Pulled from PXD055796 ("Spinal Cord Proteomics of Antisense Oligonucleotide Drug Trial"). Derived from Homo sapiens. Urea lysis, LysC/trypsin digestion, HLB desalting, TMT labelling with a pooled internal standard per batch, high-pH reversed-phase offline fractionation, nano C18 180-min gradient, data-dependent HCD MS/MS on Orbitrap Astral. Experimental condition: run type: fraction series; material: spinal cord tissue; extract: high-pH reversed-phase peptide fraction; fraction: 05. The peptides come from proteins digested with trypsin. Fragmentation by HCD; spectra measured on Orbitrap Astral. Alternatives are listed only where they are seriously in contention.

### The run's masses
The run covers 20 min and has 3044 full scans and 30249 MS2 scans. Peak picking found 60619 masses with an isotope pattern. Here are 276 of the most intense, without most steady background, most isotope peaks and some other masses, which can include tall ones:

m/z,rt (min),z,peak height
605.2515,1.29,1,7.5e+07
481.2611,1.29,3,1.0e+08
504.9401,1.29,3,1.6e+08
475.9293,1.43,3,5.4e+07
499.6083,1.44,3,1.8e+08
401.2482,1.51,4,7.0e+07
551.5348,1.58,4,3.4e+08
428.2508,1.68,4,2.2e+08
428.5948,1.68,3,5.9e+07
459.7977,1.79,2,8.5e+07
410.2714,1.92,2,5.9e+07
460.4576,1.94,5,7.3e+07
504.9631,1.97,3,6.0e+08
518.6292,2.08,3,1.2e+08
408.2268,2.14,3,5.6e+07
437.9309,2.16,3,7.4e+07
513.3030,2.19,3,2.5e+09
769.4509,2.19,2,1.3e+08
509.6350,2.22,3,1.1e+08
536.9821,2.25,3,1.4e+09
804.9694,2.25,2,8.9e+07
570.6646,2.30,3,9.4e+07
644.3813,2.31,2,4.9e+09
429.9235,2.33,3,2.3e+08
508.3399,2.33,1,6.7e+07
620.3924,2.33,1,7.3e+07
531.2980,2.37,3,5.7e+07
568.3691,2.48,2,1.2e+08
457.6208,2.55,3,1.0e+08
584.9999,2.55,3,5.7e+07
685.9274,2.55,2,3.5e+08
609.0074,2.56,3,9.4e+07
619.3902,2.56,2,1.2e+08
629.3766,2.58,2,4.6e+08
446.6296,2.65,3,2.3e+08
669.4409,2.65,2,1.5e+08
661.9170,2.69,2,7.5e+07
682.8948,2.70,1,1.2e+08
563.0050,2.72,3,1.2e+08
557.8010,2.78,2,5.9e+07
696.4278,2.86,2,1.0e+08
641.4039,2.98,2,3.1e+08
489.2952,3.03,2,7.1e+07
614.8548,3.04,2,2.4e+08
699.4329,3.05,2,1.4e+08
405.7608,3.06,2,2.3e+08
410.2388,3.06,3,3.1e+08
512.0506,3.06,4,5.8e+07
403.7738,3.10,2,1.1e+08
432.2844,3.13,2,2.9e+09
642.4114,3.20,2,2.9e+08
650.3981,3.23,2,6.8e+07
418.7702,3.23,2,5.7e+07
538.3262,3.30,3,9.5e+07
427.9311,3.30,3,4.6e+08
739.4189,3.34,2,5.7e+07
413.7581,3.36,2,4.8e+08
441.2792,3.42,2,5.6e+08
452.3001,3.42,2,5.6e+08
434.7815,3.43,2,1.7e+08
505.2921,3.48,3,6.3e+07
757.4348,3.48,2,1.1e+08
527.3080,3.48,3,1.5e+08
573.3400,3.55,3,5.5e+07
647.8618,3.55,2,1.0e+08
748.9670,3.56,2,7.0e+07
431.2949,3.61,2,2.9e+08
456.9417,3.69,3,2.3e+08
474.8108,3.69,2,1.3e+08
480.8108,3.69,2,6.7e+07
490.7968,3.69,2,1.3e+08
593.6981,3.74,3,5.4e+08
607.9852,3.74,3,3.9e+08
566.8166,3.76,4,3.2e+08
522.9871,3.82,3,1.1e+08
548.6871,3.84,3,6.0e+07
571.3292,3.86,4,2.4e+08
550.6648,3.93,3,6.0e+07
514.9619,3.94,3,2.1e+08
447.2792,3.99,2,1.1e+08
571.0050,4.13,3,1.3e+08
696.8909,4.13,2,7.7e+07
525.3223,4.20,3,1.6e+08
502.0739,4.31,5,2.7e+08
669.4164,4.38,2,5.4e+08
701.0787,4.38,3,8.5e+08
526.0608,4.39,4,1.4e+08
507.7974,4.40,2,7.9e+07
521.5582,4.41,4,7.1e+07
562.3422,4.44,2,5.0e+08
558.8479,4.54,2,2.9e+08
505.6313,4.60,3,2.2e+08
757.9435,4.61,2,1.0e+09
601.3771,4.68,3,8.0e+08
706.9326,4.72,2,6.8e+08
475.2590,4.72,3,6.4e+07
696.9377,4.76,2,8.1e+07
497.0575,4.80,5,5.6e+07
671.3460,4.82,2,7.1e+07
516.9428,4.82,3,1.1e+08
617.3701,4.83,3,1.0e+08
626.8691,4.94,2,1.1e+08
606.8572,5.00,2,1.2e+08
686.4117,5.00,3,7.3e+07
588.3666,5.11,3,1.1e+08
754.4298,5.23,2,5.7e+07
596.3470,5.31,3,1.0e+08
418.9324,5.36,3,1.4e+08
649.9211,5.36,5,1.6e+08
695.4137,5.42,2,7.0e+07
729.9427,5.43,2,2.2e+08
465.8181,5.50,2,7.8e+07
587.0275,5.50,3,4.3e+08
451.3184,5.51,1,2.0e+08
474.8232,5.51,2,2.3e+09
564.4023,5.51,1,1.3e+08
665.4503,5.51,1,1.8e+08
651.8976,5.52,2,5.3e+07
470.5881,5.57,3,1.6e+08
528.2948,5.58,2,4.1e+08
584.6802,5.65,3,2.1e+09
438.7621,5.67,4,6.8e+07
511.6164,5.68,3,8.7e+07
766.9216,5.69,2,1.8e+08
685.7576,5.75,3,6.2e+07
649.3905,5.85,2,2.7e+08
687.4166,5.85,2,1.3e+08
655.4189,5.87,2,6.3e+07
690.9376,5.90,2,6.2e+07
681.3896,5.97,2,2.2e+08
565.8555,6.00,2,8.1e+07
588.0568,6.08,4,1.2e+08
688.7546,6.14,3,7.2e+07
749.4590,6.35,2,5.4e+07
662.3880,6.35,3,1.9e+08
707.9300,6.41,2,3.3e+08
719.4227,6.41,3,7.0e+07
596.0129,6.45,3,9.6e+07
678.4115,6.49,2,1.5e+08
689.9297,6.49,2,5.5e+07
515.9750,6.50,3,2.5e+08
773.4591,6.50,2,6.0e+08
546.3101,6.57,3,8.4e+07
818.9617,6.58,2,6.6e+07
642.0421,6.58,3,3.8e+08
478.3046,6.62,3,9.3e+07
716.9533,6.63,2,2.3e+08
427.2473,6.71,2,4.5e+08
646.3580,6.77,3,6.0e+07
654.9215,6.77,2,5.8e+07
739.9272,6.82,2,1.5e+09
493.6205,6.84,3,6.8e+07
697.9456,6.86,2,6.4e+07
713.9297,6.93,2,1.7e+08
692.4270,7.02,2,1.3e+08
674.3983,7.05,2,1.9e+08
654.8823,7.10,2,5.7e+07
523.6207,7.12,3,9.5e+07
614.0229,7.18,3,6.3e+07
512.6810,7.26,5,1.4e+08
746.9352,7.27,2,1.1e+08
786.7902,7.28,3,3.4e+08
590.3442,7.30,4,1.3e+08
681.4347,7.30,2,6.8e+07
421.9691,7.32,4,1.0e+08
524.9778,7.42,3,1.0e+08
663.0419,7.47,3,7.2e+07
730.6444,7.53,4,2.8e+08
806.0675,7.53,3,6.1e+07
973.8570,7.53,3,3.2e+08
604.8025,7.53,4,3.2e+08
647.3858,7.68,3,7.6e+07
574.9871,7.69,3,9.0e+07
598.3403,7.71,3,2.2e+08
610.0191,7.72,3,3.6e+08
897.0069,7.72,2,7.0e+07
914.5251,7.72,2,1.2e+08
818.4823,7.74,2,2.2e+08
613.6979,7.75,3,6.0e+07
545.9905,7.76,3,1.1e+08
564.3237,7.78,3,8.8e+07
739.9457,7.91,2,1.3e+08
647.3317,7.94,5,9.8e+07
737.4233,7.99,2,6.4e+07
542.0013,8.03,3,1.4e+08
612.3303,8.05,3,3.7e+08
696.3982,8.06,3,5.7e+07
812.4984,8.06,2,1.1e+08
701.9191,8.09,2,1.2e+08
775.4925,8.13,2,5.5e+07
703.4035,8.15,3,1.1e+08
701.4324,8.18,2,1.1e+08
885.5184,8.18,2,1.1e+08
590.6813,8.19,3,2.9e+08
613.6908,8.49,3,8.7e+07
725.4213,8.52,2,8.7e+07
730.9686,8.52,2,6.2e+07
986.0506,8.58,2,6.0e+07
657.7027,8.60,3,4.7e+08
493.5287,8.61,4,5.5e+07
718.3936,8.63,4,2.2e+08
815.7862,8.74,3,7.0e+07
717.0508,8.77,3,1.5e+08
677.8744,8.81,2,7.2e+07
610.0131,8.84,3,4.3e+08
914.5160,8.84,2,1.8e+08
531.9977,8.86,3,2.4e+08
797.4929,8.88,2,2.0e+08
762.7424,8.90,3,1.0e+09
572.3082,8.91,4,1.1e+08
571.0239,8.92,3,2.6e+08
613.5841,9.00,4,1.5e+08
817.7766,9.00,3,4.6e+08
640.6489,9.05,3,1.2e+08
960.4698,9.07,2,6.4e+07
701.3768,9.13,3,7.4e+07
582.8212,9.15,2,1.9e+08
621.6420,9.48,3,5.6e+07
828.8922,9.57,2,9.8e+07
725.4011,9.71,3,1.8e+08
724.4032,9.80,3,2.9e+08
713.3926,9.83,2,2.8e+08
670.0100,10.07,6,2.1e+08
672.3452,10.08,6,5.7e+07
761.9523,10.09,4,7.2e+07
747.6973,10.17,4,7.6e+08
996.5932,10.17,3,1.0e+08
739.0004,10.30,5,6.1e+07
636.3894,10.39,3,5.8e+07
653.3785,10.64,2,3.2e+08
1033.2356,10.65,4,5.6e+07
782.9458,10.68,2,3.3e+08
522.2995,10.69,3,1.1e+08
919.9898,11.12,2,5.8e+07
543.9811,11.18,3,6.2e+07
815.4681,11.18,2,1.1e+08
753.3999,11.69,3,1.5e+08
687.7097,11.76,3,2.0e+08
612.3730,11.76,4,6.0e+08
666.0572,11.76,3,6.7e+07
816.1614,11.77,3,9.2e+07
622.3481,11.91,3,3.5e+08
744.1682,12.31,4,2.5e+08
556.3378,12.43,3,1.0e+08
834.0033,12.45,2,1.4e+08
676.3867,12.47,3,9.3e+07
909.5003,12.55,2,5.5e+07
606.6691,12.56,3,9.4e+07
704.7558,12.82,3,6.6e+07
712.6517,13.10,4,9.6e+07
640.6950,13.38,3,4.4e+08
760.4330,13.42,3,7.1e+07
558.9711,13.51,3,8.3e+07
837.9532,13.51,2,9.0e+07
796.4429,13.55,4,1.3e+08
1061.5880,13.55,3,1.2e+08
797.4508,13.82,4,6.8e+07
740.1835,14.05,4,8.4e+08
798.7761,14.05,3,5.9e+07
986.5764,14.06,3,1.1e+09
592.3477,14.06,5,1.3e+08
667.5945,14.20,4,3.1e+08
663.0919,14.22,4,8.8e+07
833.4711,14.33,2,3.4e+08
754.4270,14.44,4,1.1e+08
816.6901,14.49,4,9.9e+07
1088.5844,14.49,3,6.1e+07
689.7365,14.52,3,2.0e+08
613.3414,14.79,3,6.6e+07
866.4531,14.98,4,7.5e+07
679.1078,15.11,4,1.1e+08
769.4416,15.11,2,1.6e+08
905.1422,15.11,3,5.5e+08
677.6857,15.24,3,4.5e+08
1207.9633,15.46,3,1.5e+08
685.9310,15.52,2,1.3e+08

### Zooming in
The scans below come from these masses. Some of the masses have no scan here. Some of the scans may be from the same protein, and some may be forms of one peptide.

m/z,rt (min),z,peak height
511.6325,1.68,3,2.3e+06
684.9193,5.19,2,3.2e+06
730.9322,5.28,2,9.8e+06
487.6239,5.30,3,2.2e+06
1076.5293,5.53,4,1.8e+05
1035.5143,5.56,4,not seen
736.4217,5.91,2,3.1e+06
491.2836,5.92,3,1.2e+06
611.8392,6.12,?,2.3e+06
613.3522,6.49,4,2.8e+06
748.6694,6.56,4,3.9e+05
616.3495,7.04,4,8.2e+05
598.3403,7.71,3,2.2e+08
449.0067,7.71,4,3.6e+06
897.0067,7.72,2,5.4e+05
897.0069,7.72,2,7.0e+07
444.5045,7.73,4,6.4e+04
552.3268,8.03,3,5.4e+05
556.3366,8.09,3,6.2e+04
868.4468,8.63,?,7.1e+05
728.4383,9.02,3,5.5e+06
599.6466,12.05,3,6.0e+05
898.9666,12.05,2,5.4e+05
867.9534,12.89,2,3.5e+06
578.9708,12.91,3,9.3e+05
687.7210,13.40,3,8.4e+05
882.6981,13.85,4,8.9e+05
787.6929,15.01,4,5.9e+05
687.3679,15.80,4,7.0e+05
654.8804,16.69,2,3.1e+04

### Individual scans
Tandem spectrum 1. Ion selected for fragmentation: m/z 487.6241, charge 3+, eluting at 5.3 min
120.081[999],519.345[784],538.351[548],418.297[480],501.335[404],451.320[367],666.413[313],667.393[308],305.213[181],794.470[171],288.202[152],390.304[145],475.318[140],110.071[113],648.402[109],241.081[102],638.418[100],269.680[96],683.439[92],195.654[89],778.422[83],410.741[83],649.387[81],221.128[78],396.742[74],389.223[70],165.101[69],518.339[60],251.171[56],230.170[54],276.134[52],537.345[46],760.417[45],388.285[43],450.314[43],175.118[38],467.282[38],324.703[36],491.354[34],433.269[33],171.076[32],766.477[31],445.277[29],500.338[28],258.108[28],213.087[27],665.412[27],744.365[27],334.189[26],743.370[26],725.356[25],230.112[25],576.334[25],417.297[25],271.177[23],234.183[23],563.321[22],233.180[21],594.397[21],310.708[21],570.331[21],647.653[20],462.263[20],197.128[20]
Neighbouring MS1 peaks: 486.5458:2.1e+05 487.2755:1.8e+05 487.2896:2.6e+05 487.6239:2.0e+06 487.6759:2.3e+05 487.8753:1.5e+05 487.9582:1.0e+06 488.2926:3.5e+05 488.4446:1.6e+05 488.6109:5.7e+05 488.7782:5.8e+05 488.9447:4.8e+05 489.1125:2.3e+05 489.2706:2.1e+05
First choice: [+304.2071]-ITFQESK[+304.2071]
ID confidence: near certain
Protein: Omega-amidase NIT2 (NIT2, Q9NQR4)
Fragment assignments: imm. F (120.08), b2 (519.35), y2 (538.35), b1 (418.30), b2-H2O (501.34), y1 (451.32), b3 (666.41), y3 (667.39), tag ion (305.21), b4 (794.47), a1 (390.30), b3-H2O (648.40), a3 (638.42), y2++ (269.68), y4-NH3 (778.42), y3-H2O (649.39), y4-H2O++ (389.22), int(FQ) (276.13), a2 (491.35), a4 (766.48), int(QE) (258.11), int(QE-CO) (230.11)

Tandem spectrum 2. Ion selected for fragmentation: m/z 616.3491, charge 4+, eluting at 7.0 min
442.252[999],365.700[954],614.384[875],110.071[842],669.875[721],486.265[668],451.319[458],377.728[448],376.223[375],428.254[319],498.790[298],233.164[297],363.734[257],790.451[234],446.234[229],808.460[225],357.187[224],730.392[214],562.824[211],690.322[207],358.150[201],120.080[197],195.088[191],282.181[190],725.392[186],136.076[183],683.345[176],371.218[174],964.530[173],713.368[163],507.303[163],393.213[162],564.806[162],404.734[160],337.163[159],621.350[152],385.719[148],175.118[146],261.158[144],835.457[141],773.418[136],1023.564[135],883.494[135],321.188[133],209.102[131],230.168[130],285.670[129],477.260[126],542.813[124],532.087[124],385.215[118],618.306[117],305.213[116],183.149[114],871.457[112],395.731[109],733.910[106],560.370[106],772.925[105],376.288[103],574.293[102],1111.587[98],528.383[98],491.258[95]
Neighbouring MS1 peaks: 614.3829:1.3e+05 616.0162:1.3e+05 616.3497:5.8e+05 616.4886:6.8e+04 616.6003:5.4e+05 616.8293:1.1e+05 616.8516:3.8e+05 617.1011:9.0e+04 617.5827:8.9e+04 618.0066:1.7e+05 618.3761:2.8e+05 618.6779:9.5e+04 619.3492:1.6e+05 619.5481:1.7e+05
First choice: [+304.2071]-LAAGHELQPLAIVDQRPSSR
ID confidence: near certain
Protein: Gap junction alpha-1 protein (GJA1, P17302)
Fragment assignments: b6++ (442.25), y6++ (365.70), imm. H (110.07), y12++ (669.88), b5++ (377.73), b7++ (498.79), y14++ (790.45), y4 (446.23), y6-NH3++ (357.19), y6 (730.39), b8++ (562.82), int(GH) (195.09), int(PLA) (282.18), y13-NH3++ (725.39), y6-NH3 (713.37), y10++ (564.81), int(AAGH) (337.16), y11++ (621.35), y1 (175.12), b6 (883.49), tag ion (305.21), y13++ (733.91), b3 (560.37), y10-NH3 (1111.59)

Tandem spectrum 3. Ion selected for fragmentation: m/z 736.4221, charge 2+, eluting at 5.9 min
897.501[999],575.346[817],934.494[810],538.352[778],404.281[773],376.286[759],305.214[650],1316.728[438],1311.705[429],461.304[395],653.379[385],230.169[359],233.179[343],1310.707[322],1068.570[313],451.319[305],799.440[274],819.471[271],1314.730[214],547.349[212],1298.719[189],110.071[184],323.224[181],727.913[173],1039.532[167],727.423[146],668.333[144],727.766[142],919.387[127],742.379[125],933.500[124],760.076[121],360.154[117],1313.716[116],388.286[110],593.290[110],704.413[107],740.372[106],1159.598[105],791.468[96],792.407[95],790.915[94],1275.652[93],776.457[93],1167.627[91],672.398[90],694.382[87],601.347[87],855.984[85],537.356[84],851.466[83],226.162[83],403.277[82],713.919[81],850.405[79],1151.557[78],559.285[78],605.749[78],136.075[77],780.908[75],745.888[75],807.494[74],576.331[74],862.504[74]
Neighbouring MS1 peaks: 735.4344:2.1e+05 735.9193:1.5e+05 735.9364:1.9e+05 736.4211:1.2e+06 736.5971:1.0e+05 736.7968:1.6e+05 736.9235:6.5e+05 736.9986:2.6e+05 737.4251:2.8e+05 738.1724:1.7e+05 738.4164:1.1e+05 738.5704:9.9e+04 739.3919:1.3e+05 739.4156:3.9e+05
First choice: [+304.2071]-VGNPFDSK[+304.2071]
ID confidence: near certain
Protein: Aldehyde dehydrogenase, mitochondrial (ALDH2, P05091)
Fragment assignments: y5 (897.50), b3 (575.35), b6 (934.49), y2 (538.35), b1 (404.28), a1 (376.29), tag ion (305.21), b2 (461.30), y3 (653.38), y7 (1068.57), y1 (451.32), b5 (819.47), a3 (547.35), precursor-NH3++ (727.91), precursor-H2O++ (727.42), int(PFD) (360.15), a5 (791.47), b4 (672.40)

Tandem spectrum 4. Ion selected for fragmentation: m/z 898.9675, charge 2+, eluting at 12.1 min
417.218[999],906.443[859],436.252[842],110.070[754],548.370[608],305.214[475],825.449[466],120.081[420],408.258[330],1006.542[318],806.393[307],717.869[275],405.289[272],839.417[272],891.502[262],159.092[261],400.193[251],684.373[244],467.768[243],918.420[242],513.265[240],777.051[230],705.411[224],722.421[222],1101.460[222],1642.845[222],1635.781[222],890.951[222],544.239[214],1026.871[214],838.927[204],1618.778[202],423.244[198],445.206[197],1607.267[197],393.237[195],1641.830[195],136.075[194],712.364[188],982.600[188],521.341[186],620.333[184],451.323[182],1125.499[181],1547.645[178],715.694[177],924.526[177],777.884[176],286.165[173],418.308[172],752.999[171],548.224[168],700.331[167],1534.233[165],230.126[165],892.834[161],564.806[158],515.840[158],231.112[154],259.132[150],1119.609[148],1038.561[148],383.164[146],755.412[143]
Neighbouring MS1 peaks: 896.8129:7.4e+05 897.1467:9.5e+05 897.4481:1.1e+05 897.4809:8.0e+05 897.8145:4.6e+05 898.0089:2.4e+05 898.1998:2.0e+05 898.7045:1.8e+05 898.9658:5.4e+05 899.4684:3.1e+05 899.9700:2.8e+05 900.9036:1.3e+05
First choice: [+304.2071]-MLLNDFLNDQNR
ID confidence: very likely
Protein: Hydroxymethylglutaryl-CoA synthase, cytoplasmic (HMGCS1, Q01581)
Fragment assignments: y3 (417.22), y7 (906.44), b1 (436.25), tag ion (305.21), imm. F (120.08), a1 (408.26), b5 (891.50), y3-NH3 (400.19), y7-NH3++ (445.21), a2 (521.34), b6 (1038.56)

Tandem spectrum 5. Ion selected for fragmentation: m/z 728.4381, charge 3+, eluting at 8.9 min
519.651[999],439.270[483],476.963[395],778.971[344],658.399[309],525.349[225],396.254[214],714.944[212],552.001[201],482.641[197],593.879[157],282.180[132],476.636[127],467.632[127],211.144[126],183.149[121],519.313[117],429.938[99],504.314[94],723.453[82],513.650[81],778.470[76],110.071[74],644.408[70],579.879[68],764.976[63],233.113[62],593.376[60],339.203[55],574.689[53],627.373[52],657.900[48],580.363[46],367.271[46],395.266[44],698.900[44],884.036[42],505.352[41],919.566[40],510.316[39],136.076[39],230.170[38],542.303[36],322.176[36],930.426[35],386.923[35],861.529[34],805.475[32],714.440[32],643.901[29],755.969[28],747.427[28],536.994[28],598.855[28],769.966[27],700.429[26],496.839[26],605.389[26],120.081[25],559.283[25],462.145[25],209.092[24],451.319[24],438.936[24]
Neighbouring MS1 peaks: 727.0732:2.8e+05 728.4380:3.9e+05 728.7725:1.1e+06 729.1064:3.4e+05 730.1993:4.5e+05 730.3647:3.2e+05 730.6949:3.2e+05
First choice: [+304.2071]-K[+304.2071]LAAGHELQPLAIVD
ID confidence: near certain
Protein: Gap junction alpha-1 protein (GJA1, P17302)
Fragment assignments: b9++ (778.97), b7++ (658.40), b5++ (525.35), b8++ (714.94), b6++ (593.88), int(PLA) (282.18), imm. H (110.07), y2 (233.11), int(LQP) (339.20), y6 (627.37), int(PLAI) (395.27), b11++ (884.04), b12++ (919.57), b9-H2O++ (769.97), b4++ (496.84)

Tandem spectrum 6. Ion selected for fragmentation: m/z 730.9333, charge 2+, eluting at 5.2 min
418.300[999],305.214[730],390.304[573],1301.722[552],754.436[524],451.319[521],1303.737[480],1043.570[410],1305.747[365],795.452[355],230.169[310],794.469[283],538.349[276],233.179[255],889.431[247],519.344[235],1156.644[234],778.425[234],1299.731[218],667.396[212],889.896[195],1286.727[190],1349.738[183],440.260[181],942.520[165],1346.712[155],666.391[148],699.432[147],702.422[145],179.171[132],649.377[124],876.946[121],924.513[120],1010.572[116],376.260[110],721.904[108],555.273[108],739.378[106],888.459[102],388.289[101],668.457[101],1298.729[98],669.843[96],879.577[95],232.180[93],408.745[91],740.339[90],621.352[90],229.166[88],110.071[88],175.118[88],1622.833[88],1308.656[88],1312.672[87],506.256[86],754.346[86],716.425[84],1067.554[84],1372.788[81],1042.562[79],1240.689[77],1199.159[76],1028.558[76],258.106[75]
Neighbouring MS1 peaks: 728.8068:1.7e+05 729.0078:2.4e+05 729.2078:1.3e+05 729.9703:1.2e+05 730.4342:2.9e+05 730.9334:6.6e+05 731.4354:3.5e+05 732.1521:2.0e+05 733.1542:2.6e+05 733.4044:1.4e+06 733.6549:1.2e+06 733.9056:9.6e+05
Same neutral mass as scan 1, at another charge and at about the same time. Shared peaks include scan 1's b1, b2, b4, y1, y2 and y3.
First choice: [+304.2071]-ITFQESK[+304.2071]
ID confidence: near certain
Protein: Omega-amidase NIT2 (NIT2, Q9NQR4)
Fragment assignments: b1 (418.30), tag ion (305.21), a1 (390.30), y1 (451.32), y6 (1043.57), y4 (795.45), b4 (794.47), y2 (538.35), b2 (519.34), y4-NH3 (778.43), y3 (667.40), y5 (942.52), y3-H2O (649.38), y5-H2O (924.51)

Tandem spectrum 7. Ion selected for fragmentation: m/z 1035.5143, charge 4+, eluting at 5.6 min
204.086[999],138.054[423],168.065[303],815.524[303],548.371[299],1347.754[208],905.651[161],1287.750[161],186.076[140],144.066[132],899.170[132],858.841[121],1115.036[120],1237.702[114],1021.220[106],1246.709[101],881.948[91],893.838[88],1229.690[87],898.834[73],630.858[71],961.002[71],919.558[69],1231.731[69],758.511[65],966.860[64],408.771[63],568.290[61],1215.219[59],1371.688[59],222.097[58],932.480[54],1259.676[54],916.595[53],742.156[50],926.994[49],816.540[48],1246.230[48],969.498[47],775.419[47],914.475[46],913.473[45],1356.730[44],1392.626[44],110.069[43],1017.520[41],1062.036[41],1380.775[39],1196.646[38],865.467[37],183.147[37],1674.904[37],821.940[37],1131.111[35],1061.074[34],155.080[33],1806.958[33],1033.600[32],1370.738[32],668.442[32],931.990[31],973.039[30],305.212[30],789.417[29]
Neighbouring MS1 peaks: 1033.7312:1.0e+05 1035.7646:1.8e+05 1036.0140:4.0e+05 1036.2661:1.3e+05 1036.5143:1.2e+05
First choice: [+304.2071]-LHINHNNLTESVGPLPK[+304.2071] carrying about 1648 Da of N-glycan of unsettled composition
ID confidence: very likely
Protein: Lumican (LUM, P51884)
Fragment assignments: HexNAc (204.09), HexNAc fragment (138.05), HexNAc-2H2O (168.07), y5 (815.52), y2 (548.37), Y1++ (1347.75), HexNAc-H2O (186.08), HexNAc fragment (144.07), Y1+++ M+1 (899.17), Y1+++ (898.83), b8++ (630.86), b5 (919.56), y9 (1231.73), y4 (758.51), Y0++ (1246.23), imm. H (110.07), int(GP) (155.08), y14-NH3 (1806.96), b6 (1033.60), b3 (668.44), tag ion (305.21), b11++ (789.42)

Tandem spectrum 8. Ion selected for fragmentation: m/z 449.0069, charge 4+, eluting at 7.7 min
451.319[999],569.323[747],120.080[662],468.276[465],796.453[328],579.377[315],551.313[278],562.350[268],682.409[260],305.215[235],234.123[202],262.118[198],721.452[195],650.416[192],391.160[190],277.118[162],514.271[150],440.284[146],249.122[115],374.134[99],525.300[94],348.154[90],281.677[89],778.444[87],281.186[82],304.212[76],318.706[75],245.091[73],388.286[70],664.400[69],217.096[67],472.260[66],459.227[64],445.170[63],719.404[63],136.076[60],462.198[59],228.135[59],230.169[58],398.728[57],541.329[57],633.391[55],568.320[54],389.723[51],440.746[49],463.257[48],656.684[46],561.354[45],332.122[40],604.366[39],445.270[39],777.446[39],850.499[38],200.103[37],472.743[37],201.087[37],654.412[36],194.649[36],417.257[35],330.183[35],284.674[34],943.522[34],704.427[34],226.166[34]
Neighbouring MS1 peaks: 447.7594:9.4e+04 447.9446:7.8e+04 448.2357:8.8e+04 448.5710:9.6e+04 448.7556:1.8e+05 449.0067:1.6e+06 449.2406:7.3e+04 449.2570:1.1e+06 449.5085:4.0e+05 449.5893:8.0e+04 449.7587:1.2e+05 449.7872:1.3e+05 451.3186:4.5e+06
First choice: [+304.2071]-YTLNFEAAQK[+304.2071]
ID confidence: near certain
Protein: Versican core protein (VCAN, P13611)
Fragment assignments: y1 (451.32), b2 (569.32), imm. F (120.08), b1 (468.28), b4 (796.45), y2 (579.38), b2-H2O (551.31), y2-NH3 (562.35), b3 (682.41), tag ion (305.22), int(NF-CO) (234.12), int(NF) (262.12), y4 (721.45), y3 (650.42), int(NFE) (391.16), int(FE) (277.12), a1 (440.28), int(FE-CO) (249.12), int(FEA) (348.15), y2-NH3++ (281.68), b4-H2O (778.44), b3-H2O (664.40), imm. Y (136.08), int(NFEA) (462.20), int(LN) (228.14), a2 (541.33), y3-NH3 (633.39), y5 (850.50), int(AQ) (200.10), int(EA) (201.09), a3 (654.41), b5 (943.52), y4-NH3 (704.43), y1++ (226.17)

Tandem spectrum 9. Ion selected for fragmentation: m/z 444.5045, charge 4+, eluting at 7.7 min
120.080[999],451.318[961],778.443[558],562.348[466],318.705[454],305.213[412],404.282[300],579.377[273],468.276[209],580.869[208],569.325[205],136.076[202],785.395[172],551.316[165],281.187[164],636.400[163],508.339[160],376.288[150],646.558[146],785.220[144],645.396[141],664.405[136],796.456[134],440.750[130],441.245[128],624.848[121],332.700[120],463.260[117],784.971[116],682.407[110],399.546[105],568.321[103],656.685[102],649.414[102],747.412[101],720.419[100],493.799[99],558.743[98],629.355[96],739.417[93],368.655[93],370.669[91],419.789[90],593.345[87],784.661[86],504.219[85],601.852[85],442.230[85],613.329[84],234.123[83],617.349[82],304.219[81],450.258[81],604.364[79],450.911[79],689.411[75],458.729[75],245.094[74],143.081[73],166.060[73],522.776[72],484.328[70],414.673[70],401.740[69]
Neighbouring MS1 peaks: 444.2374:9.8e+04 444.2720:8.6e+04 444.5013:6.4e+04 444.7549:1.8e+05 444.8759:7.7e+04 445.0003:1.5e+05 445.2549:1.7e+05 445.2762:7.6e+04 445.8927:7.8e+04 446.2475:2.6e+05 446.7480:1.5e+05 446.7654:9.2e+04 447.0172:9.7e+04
First choice: no peptide assigned

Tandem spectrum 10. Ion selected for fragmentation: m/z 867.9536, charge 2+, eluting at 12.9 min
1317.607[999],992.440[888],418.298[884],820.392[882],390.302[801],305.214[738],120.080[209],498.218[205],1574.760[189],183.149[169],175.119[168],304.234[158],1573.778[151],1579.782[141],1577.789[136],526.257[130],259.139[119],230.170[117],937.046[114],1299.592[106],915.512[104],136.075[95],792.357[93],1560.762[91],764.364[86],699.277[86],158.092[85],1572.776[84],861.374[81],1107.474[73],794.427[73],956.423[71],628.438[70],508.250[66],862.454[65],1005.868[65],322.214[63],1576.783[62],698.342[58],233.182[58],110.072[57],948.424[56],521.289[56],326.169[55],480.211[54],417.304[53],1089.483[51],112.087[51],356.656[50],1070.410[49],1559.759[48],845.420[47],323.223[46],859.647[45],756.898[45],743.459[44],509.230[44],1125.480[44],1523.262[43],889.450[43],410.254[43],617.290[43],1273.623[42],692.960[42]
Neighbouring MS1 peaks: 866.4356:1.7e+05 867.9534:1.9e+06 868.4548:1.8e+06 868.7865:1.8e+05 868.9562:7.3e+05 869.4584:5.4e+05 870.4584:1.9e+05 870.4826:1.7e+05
First choice: [+304.2071]-IPIDGDFFSYTR
ID confidence: near certain
Protein: Aldehyde dehydrogenase, mitochondrial (ALDH2, P05091)
Fragment assignments: y11 (1317.61), y8 (992.44), b1 (418.30), y6 (820.39), a1 (390.30), tag ion (305.21), imm. F (120.08), int(PIDGD) (498.22), y1 (175.12), y4 (526.26), y2-NH3 (259.14), y11-H2O (1299.59), b6 (915.51), imm. Y (136.08), b11 (1560.76), y1-NH3 (158.09), y9 (1107.47), b3 (628.44), y4-H2O (508.25), int(PID) (326.17), y9-H2O (1089.48), imm. R-NH3 (112.09), b4 (743.46), y4-NH3 (509.23)

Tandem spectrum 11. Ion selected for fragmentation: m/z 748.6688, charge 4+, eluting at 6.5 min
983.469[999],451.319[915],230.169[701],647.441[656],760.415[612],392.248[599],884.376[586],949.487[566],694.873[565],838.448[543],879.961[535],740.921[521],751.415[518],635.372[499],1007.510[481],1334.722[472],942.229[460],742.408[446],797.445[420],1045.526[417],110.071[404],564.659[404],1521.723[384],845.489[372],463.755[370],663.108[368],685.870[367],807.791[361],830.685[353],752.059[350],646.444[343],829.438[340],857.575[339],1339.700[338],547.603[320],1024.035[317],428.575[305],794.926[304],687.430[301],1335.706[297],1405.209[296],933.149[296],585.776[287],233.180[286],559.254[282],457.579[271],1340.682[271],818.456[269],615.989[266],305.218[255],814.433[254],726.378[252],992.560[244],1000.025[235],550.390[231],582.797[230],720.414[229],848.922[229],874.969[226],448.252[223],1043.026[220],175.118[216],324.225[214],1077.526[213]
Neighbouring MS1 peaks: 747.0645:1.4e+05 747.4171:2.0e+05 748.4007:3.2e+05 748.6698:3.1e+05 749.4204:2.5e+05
First choice: [+304.2071]-GRPALASQESSLSSTSPSSPLPVK[+304.2071]
ID confidence: very likely
Protein: Ubiquitin carboxyl-terminal hydrolase 31 (USP31, Q70CQ4)
Fragment assignments: y1 (451.32), y3 (647.44), b11++ (694.87), b14++ (838.45), b15-H2O++ (879.96), b12++ (751.42), b12-H2O++ (742.41), b11-H2O++ (685.87), b14-H2O++ (829.44), y5 (857.58), b13++ (794.93), y2 (550.39), y3++ (324.23)

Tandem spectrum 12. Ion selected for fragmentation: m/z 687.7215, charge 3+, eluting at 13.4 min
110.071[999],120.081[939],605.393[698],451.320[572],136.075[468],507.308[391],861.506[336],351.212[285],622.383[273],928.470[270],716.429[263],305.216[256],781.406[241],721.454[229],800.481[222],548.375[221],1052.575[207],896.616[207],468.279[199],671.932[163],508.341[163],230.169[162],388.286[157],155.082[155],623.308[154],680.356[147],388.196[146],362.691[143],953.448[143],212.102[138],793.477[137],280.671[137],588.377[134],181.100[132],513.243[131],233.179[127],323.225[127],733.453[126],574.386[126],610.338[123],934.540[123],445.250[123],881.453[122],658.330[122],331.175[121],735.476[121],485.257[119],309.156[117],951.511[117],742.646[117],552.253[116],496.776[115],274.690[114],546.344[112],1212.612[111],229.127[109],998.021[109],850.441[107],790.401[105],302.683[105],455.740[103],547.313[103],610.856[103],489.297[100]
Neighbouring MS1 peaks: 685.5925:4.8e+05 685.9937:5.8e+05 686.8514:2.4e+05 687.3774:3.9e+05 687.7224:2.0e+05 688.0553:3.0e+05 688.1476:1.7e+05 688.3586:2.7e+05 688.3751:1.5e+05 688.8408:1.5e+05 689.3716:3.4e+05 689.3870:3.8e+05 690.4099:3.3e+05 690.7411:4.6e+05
First choice: [+304.2071]-YPDTFLEGIVNGK[+304.2071]
ID confidence: near certain
Protein: BTB/POZ domain-containing protein KCTD4 (KCTD4, Q8WVF5)
Fragment assignments: imm. F (120.08), y1 (451.32), imm. Y (136.08), y3 (622.38), b5 (928.47), tag ion (305.22), b4 (781.41), y4 (721.45), b1 (468.28), y2 (508.34), b3 (680.36), b2-H2O (547.31)

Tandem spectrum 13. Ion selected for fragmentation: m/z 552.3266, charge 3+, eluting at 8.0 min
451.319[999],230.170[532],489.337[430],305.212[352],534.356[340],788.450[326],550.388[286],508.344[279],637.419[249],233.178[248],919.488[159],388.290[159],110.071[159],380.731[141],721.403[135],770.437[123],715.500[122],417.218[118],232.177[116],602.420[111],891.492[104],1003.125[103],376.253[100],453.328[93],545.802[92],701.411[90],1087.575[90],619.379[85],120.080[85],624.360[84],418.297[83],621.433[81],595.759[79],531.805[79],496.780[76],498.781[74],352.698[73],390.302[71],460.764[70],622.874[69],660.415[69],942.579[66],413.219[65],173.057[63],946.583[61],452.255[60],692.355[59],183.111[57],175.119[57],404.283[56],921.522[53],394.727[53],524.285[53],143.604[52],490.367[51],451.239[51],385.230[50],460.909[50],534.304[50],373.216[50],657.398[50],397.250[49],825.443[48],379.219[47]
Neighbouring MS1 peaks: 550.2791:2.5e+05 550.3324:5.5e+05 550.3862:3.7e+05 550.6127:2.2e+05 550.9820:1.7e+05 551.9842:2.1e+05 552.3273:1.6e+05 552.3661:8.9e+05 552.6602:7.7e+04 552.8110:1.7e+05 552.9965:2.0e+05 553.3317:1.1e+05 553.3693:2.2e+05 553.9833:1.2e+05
First choice: [+304.2071]-ALPDSMVSVK[+304.2071]
ID confidence: near certain
Protein: Next to BRCA1 gene 1 protein (NBR1, Q14596)
Fragment assignments: y1 (451.32), b2 (489.34), tag ion (305.21), b5 (788.45), y2 (550.39), y3 (637.42), b6 (919.49), b5-H2O (770.44), int(MVSV) (417.22), a6 (891.49), b1 (376.25), b4 (701.41), b8-H2O (1087.58)

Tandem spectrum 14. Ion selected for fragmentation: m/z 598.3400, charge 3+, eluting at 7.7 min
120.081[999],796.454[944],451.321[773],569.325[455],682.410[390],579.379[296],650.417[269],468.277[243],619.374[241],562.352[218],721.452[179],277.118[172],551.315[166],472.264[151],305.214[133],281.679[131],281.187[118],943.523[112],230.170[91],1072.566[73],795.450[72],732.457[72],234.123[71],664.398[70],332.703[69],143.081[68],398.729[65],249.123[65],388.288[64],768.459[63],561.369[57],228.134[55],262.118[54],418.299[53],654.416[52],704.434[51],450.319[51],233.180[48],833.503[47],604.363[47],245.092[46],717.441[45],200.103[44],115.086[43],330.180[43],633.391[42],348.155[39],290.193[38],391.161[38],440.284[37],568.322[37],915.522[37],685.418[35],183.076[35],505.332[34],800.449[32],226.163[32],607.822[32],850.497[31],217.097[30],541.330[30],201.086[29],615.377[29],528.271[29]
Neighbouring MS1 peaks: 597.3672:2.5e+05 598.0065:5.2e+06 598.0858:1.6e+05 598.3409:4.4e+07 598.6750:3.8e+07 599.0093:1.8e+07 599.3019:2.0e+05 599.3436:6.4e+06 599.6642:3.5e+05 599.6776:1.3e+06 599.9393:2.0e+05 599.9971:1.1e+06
The same neutral mass as scan 8, in a different charge state and at about the same time. Recurring here: scan 8's b4, b5, y1, y1++, y2, y3, y4 and y5.
First choice: [+304.2071]-YTLNFEAAQK[+304.2071]
ID confidence: near certain
Protein: Versican core protein (VCAN, P13611)
Fragment assignments: imm. F (120.08), b4 (796.45), y1 (451.32), b2 (569.33), b3 (682.41), y2 (579.38), y3 (650.42), b1 (468.28), y2-NH3 (562.35), y4 (721.45), int(FE) (277.12), b2-H2O (551.32), tag ion (305.21), y2-NH3++ (281.68), b5 (943.52), b6 (1072.57), int(NF-CO) (234.12), b3-H2O (664.40), int(AA) (143.08), int(FE-CO) (249.12), a4 (768.46), y2-H2O (561.37), int(LN) (228.13), int(NF) (262.12), a3 (654.42), int(AQ) (200.10), int(AA-CO) (115.09), y3-NH3 (633.39), int(FEA) (348.16), y2++ (290.19), int(NFE) (391.16), a1 (440.28), a5 (915.52), int(EA-H2O) (183.08), y1++ (226.16), y5 (850.50), a2 (541.33), int(EA) (201.09)
Probably mixed in: [+304.2071]-ISNITC[+57.0215]DSFK[+304.2071], charge 3, m/z 598.33; its peaks: b2 (505.33), b3 (619.37), y3 (685.42), b4 (732.46), y4 (800.45), b5 (833.50)

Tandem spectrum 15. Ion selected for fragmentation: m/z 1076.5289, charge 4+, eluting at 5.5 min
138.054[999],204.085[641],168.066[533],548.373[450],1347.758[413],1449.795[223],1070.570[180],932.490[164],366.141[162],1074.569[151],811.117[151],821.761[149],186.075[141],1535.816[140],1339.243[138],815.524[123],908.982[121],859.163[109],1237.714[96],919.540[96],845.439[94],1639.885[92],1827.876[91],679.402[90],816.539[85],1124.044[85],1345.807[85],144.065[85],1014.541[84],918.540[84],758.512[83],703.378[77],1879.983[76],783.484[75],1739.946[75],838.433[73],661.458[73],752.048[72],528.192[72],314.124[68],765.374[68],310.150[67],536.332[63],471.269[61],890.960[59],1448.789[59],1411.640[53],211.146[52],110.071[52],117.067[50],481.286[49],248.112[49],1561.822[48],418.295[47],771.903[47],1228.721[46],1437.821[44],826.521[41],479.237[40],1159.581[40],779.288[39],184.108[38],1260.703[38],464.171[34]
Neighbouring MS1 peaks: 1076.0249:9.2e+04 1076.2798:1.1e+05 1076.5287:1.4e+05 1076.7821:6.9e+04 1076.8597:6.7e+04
First choice: [+304.2071]-LHINHNNLTESVGPLPK[+304.2071] carrying about 1810 Da of N-glycan of unsettled composition, taking the precursor as the M+2 isotope peak
ID confidence: very likely
Protein: Lumican (LUM, P51884)
Fragment assignments: HexNAc fragment (138.05), HexNAc (204.09), HexNAc-2H2O (168.07), y2 (548.37), Y1++ (1347.76), HexHexNAc (366.14), Y4+++ (1074.57), HexNAc-H2O (186.08), y5 (815.52), b5 (919.54), HexNAc fragment (144.07), y4 (758.51), y3 (661.46), Hex2HexNAc (528.19), imm. H (110.07), b1 (418.30), int(INHN) (479.24), b8 (1260.70)

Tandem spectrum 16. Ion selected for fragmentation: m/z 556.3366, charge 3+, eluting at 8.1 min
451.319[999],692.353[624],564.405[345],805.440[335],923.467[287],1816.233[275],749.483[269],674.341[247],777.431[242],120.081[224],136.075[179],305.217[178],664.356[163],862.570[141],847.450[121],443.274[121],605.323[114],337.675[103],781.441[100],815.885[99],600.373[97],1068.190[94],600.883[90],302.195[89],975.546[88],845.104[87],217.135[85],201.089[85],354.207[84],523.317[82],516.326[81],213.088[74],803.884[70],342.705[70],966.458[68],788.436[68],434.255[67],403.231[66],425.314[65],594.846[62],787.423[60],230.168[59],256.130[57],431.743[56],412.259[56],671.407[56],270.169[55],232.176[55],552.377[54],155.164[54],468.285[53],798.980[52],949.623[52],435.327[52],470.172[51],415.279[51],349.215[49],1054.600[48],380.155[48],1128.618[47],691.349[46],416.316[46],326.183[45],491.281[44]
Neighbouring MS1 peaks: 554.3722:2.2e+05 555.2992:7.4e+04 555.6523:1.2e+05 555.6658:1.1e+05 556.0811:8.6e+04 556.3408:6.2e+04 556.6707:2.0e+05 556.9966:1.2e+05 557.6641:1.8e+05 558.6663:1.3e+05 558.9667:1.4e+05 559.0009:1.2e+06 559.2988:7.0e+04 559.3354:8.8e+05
First choice: [+304.2071]-GENSILGQLK[+304.2071]
ID confidence: near certain
Protein: Phospholipase D1 (PLD1, Q13393)
Fragment assignments: y1 (451.32), b4 (692.35), y2 (564.41), b5 (805.44), y4 (749.48), b4-H2O (674.34), tag ion (305.22), a4 (664.36), y5 (862.57), b3 (605.32), b7 (975.55), b5-H2O (787.42), int(ILGQ) (412.26), b2 (491.28)

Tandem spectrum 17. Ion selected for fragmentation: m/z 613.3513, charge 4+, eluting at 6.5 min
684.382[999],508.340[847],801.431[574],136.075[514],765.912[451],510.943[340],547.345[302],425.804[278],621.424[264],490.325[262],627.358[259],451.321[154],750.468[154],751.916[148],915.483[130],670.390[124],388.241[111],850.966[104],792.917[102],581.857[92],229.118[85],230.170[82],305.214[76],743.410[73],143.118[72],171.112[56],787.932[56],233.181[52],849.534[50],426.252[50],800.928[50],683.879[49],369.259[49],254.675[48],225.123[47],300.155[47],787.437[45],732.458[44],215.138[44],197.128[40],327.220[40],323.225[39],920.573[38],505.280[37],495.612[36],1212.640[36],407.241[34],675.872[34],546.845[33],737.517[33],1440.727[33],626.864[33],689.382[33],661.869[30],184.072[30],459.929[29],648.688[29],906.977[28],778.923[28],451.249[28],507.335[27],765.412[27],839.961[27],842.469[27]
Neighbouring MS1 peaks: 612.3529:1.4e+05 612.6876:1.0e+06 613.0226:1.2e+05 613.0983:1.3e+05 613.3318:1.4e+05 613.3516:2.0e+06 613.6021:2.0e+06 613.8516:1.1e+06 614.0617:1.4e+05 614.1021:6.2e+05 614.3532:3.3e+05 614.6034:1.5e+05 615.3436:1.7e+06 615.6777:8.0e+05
First choice: [+304.2071]-K[+304.2071]IENC[+57.0215]NYAVELGK[+304.2071]
ID confidence: toss-up
Competing matches: [+304.2071]-K[+304.2071]LENC[+57.0215]NYAVELGK[+304.2071] (toss-up)
Protein: Plastin-3 (PLS3, P13797) (or a close relative)
Fragment assignments for the leading candidate: b6++ (684.38), y2 (508.34), b8++ (801.43), imm. Y (136.08), b7++ (765.91), b4++ (547.35), b2++ (425.80), y3 (621.42), b3++ (490.33), b5++ (627.36), y1 (451.32), y4 (750.47), b10++ (915.48), b9++ (850.97), b8-NH3++ (792.92), int(VE) (229.12), tag ion (305.21), int(AV-CO) (143.12), int(AV) (171.11), y5 (849.53), b1++ (369.26), y2++ (254.68), int(AVE) (300.16), y4-H2O (732.46), y6 (920.57), b6-NH3++ (675.87), b1 (737.52), b10-NH3++ (906.98)

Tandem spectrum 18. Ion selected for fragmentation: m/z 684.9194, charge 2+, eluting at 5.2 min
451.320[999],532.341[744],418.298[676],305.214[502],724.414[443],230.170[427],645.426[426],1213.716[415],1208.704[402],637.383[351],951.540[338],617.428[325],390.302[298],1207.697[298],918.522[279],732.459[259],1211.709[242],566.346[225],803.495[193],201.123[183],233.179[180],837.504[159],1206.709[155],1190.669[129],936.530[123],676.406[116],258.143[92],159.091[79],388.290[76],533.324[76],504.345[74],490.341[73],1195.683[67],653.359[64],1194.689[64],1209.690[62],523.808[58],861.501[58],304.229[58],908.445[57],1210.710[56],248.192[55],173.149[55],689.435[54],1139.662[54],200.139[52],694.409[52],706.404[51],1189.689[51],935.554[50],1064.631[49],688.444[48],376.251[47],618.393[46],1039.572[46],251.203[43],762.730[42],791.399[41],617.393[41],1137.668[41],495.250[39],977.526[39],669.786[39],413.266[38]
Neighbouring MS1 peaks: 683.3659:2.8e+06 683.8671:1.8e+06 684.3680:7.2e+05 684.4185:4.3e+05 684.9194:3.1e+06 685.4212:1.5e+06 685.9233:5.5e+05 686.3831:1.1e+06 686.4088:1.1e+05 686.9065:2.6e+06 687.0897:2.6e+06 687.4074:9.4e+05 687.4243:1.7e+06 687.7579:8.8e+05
First choice: [+304.2071]-LNISADK[+304.2071]
ID confidence: near certain
Protein: Sphingosine 1-phosphate receptor 1 (S1PR1, P21453)
Fragment assignments: y1 (451.32), b2 (532.34), b1 (418.30), tag ion (305.21), y4 (724.41), b3 (645.43), y3 (637.38), y6 (951.54), a3 (617.43), a1 (390.30), b6 (918.52), b4 (732.46), y2 (566.35), b5 (803.50), int(IS) (201.12), y5 (837.50), precursor-NH3++ (676.41), a2 (504.35), y4-H2O (706.40)

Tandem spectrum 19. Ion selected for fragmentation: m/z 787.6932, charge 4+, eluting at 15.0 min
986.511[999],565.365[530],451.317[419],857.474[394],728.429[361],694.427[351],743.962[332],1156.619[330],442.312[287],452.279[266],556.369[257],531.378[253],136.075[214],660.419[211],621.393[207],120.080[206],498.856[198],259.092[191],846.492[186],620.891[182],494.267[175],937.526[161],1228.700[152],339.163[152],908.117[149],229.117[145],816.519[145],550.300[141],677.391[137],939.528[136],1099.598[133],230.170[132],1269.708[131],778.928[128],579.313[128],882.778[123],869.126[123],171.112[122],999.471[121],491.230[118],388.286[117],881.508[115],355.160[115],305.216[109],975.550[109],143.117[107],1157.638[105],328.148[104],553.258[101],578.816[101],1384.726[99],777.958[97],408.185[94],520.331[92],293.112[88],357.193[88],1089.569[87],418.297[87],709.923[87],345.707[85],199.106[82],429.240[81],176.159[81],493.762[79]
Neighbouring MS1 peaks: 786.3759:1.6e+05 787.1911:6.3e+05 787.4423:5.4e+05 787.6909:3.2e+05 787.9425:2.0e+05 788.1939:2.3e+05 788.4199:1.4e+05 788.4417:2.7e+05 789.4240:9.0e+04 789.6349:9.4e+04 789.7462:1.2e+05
First choice: [+304.2071]-FLYEELGLDSTSVFEDLK[+304.2071]K[+304.2071] via the M+2 peak
ID confidence: near certain
Protein: Prolyl endopeptidase-like (PREPL, Q4J6C6)
Fragment assignments: b5 (986.51), b2 (565.37), y1 (451.32), b4 (857.47), b3 (728.43), y6++ (694.43), y7++ (743.96), b7 (1156.62), y2++ (442.31), b1 (452.28), y4++ (556.37), imm. Y (136.08), y5++ M+1 (621.39), imm. F (120.08), y3++ (498.86), int(EE) (259.09), y5++ (620.89), int(LD) (229.12), b6 (1099.60), b8 (1269.71), int(LG) (171.11), y10++ (881.51), tag ion (305.22), int(LG-CO) (143.12), b9 (1384.73), int(YE) (293.11)

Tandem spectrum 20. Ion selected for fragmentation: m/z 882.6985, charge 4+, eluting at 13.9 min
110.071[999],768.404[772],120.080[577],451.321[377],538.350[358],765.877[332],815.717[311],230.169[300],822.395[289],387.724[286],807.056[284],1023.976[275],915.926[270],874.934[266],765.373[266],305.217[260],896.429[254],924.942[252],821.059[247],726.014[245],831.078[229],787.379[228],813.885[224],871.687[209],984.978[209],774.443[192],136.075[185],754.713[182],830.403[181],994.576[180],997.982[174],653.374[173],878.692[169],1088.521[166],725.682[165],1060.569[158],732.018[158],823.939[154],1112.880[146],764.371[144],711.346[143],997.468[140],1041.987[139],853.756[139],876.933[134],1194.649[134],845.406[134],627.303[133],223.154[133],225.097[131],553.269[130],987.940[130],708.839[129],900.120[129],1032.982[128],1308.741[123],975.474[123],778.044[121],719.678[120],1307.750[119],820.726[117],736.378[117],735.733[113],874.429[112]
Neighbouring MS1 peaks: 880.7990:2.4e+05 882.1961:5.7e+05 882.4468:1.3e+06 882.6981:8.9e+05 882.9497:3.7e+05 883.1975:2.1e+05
First choice: [+304.2071]-TRPDGN[+0.9840]C[+57.0215]FYRAFGFSHLEALLDDSK[+304.2071] via the M+2 peak
ID confidence: very likely
Protein: Ubiquitin thioesterase OTUB1 (OTUB1, Q96FW1)
Fragment assignments: imm. H (110.07), y4 (768.40), imm. F (120.08), y1 (451.32), y2 (538.35), b11++ (822.40), b4++ (387.72), b13-NH3++ (915.93), tag ion (305.22), b18+++ (821.06), b11-NH3++ (813.89), b4 (774.44), imm. Y (136.08), y6 (994.58), b14++ (997.98), y3 (653.37), b7-H2O (1088.52), y8 (1194.65), b8++ (627.30), int(SH) (225.10), b9++ (708.84), b15-NH3++ (1032.98), b17+++ (778.04), y9 (1307.75)

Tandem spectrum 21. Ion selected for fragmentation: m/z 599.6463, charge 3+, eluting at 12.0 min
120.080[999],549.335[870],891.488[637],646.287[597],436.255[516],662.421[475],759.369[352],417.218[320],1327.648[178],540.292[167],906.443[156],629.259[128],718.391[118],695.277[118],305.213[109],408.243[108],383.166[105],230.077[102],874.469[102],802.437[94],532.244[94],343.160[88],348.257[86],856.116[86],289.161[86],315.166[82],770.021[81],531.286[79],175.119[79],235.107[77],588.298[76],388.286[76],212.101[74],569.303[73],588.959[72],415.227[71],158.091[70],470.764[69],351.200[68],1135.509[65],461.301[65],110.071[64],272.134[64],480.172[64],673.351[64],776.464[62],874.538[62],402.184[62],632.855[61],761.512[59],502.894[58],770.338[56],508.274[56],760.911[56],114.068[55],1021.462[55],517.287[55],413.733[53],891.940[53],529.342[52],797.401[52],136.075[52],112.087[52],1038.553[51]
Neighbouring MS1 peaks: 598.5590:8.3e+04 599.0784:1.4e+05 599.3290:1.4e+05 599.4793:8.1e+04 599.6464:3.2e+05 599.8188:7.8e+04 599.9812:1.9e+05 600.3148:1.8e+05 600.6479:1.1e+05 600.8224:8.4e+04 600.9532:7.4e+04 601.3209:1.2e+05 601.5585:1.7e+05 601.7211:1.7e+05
The same neutral mass as scan 4, in a different charge state and at about the same time. Recurring here: scan 4's b1, b5, b6, y3 and y7.
First choice: [+304.2071]-MLLNDFLNDQNR
ID confidence: near certain
Protein: Hydroxymethylglutaryl-CoA synthase, cytoplasmic (HMGCS1, Q01581)
Fragment assignments: imm. F (120.08), b2 (549.34), b5 (891.49), y5 (646.29), b1 (436.26), b3 (662.42), y6 (759.37), y3 (417.22), y7 (906.44), y5-NH3 (629.26), tag ion (305.21), int(ND) (230.08), b5-NH3 (874.47), y4 (532.24), int(LND) (343.16), y2 (289.16), y1 (175.12), y1-NH3 (158.09), y9 (1135.51), y2-NH3 (272.13), b4 (776.46), y8 (1021.46), imm. R-NH3 (112.09), b6 (1038.55)

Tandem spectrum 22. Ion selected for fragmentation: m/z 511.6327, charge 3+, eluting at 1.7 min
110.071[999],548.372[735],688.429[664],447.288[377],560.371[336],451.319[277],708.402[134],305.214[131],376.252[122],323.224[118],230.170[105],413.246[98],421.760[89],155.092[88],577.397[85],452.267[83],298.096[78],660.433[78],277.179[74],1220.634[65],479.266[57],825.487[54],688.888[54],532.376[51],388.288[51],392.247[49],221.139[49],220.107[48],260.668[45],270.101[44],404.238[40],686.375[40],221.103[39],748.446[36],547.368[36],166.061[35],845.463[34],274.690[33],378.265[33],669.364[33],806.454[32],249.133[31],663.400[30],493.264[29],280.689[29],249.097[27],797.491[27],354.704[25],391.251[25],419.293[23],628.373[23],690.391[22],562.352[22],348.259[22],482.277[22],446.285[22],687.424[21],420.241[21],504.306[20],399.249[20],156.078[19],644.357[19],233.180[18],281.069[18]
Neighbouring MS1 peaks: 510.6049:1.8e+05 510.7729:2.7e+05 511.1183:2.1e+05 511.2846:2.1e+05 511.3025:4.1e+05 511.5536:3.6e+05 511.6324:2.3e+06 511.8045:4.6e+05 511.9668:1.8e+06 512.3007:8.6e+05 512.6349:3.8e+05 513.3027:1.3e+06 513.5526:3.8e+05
First choice: [+304.2071]-AALQHC[+57.0215]PK[+304.2071]
ID confidence: near certain
Protein: Alanine--glyoxylate aminotransferase (AGXT, P21549)
Fragment assignments: imm. H (110.07), y2 (548.37), b4 (688.43), b2 (447.29), b3 (560.37), y1 (451.32), y3 (708.40), tag ion (305.21), b1 (376.25), b5++ (413.25), int(HC[+57.0215]) (298.10), a4 (660.43), b5 (825.49), a3 (532.38), int(HC[+57.0215]-CO) (270.10), b5-H2O++ (404.24), y4 (845.46), y2++ (274.69), b6++ (493.26), a5 (797.49), y3++ (354.70), a2 (419.29), y3-H2O (690.39), a1 (348.26)

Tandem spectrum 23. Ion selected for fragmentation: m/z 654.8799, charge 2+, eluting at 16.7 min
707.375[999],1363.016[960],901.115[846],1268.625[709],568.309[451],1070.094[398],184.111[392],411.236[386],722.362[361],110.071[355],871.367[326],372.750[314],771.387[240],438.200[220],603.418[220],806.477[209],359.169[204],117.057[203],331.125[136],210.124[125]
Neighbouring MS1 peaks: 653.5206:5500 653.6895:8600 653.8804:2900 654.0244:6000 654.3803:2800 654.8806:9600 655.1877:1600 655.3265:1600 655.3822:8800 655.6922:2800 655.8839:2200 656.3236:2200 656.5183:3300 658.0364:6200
First choice: no confident match

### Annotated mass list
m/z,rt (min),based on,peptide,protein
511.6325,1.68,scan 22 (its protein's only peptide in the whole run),[+304.2071]-AALQHC[+57.0215]PK[+304.2071],AGXT (rests on one peptide)
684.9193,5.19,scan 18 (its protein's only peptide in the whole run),[+304.2071]-LNISADK[+304.2071],S1PR1 (rests on one peptide)
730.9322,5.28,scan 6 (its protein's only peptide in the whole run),[+304.2071]-ITFQESK[+304.2071],NIT2 (rests on one peptide)
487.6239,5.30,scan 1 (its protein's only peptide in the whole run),[+304.2071]-ITFQESK[+304.2071],NIT2 (rests on one peptide)
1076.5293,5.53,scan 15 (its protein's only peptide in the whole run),"[+304.2071]-LHINHNNLTESVGPLPK[+304.2071] with an N-glycan of about 1810 Da, composition not settled, taking the precursor as the M+2 isotope peak",LUM (rests on one peptide)
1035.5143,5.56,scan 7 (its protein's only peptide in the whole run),[+304.2071]-LHINHNNLTESVGPLPK[+304.2071] plus an N-glycan near 1648 Da; its composition is open,LUM (rests on one peptide)
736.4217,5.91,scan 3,[+304.2071]-VGNPFDSK[+304.2071],ALDH2
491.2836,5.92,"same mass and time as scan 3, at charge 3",[+304.2071]-VGNPFDSK[+304.2071],ALDH2
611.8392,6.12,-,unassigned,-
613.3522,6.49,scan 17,[+304.2071]-K[+304.2071]IENC[+57.0215]NYAVELGK[+304.2071] (I or L uncertain),PLS3 (or a close relative)
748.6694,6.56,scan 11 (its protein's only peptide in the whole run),[+304.2071]-GRPALASQESSLSSTSPSSPLPVK[+304.2071],USP31 (rests on one peptide)
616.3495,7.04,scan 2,[+304.2071]-LAAGHELQPLAIVDQRPSSR,GJA1
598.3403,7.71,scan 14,[+304.2071]-YTLNFEAAQK[+304.2071],VCAN
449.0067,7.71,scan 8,[+304.2071]-YTLNFEAAQK[+304.2071],VCAN
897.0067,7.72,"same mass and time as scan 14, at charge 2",[+304.2071]-YTLNFEAAQK[+304.2071],VCAN
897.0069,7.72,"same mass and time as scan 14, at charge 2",[+304.2071]-YTLNFEAAQK[+304.2071],VCAN
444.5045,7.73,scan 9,unassigned,-
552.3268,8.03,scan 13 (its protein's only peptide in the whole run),[+304.2071]-ALPDSMVSVK[+304.2071],NBR1 (rests on one peptide)
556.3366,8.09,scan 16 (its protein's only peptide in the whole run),[+304.2071]-GENSILGQLK[+304.2071],PLD1 (rests on one peptide)
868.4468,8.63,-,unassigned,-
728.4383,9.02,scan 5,[+304.2071]-K[+304.2071]LAAGHELQPLAIVD,GJA1
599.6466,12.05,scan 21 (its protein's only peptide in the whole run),[+304.2071]-MLLNDFLNDQNR,HMGCS1 (rests on one peptide)
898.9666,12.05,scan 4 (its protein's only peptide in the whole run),[+304.2071]-MLLNDFLNDQNR,HMGCS1 (rests on one peptide)
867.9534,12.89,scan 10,[+304.2071]-IPIDGDFFSYTR,ALDH2
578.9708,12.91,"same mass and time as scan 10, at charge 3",[+304.2071]-IPIDGDFFSYTR,ALDH2
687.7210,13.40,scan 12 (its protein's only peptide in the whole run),[+304.2071]-YPDTFLEGIVNGK[+304.2071],KCTD4 (rests on one peptide)
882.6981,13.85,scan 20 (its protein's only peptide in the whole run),[+304.2071]-TRPDGN[+0.9840]C[+57.0215]FYRAFGFSHLEALLDDSK[+304.2071] via the M+2 peak,OTUB1 (rests on one peptide)
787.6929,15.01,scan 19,[+304.2071]-FLYEELGLDSTSVFEDLK[+304.2071]K[+304.2071] via the M+2 peak,PREPL
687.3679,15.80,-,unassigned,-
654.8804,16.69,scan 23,unassigned,-

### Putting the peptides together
- Scans 2 and 5: 2 peptides of Gap junction alpha-1 protein (GJA1, P17302). These scans cover residues 346-366 of its 382 residues.
- Scans 3 and 10: 2 peptides of Aldehyde dehydrogenase, mitochondrial (ALDH2, P05091). These scans cover residues 161-172 and 348-355 of its 517 residues.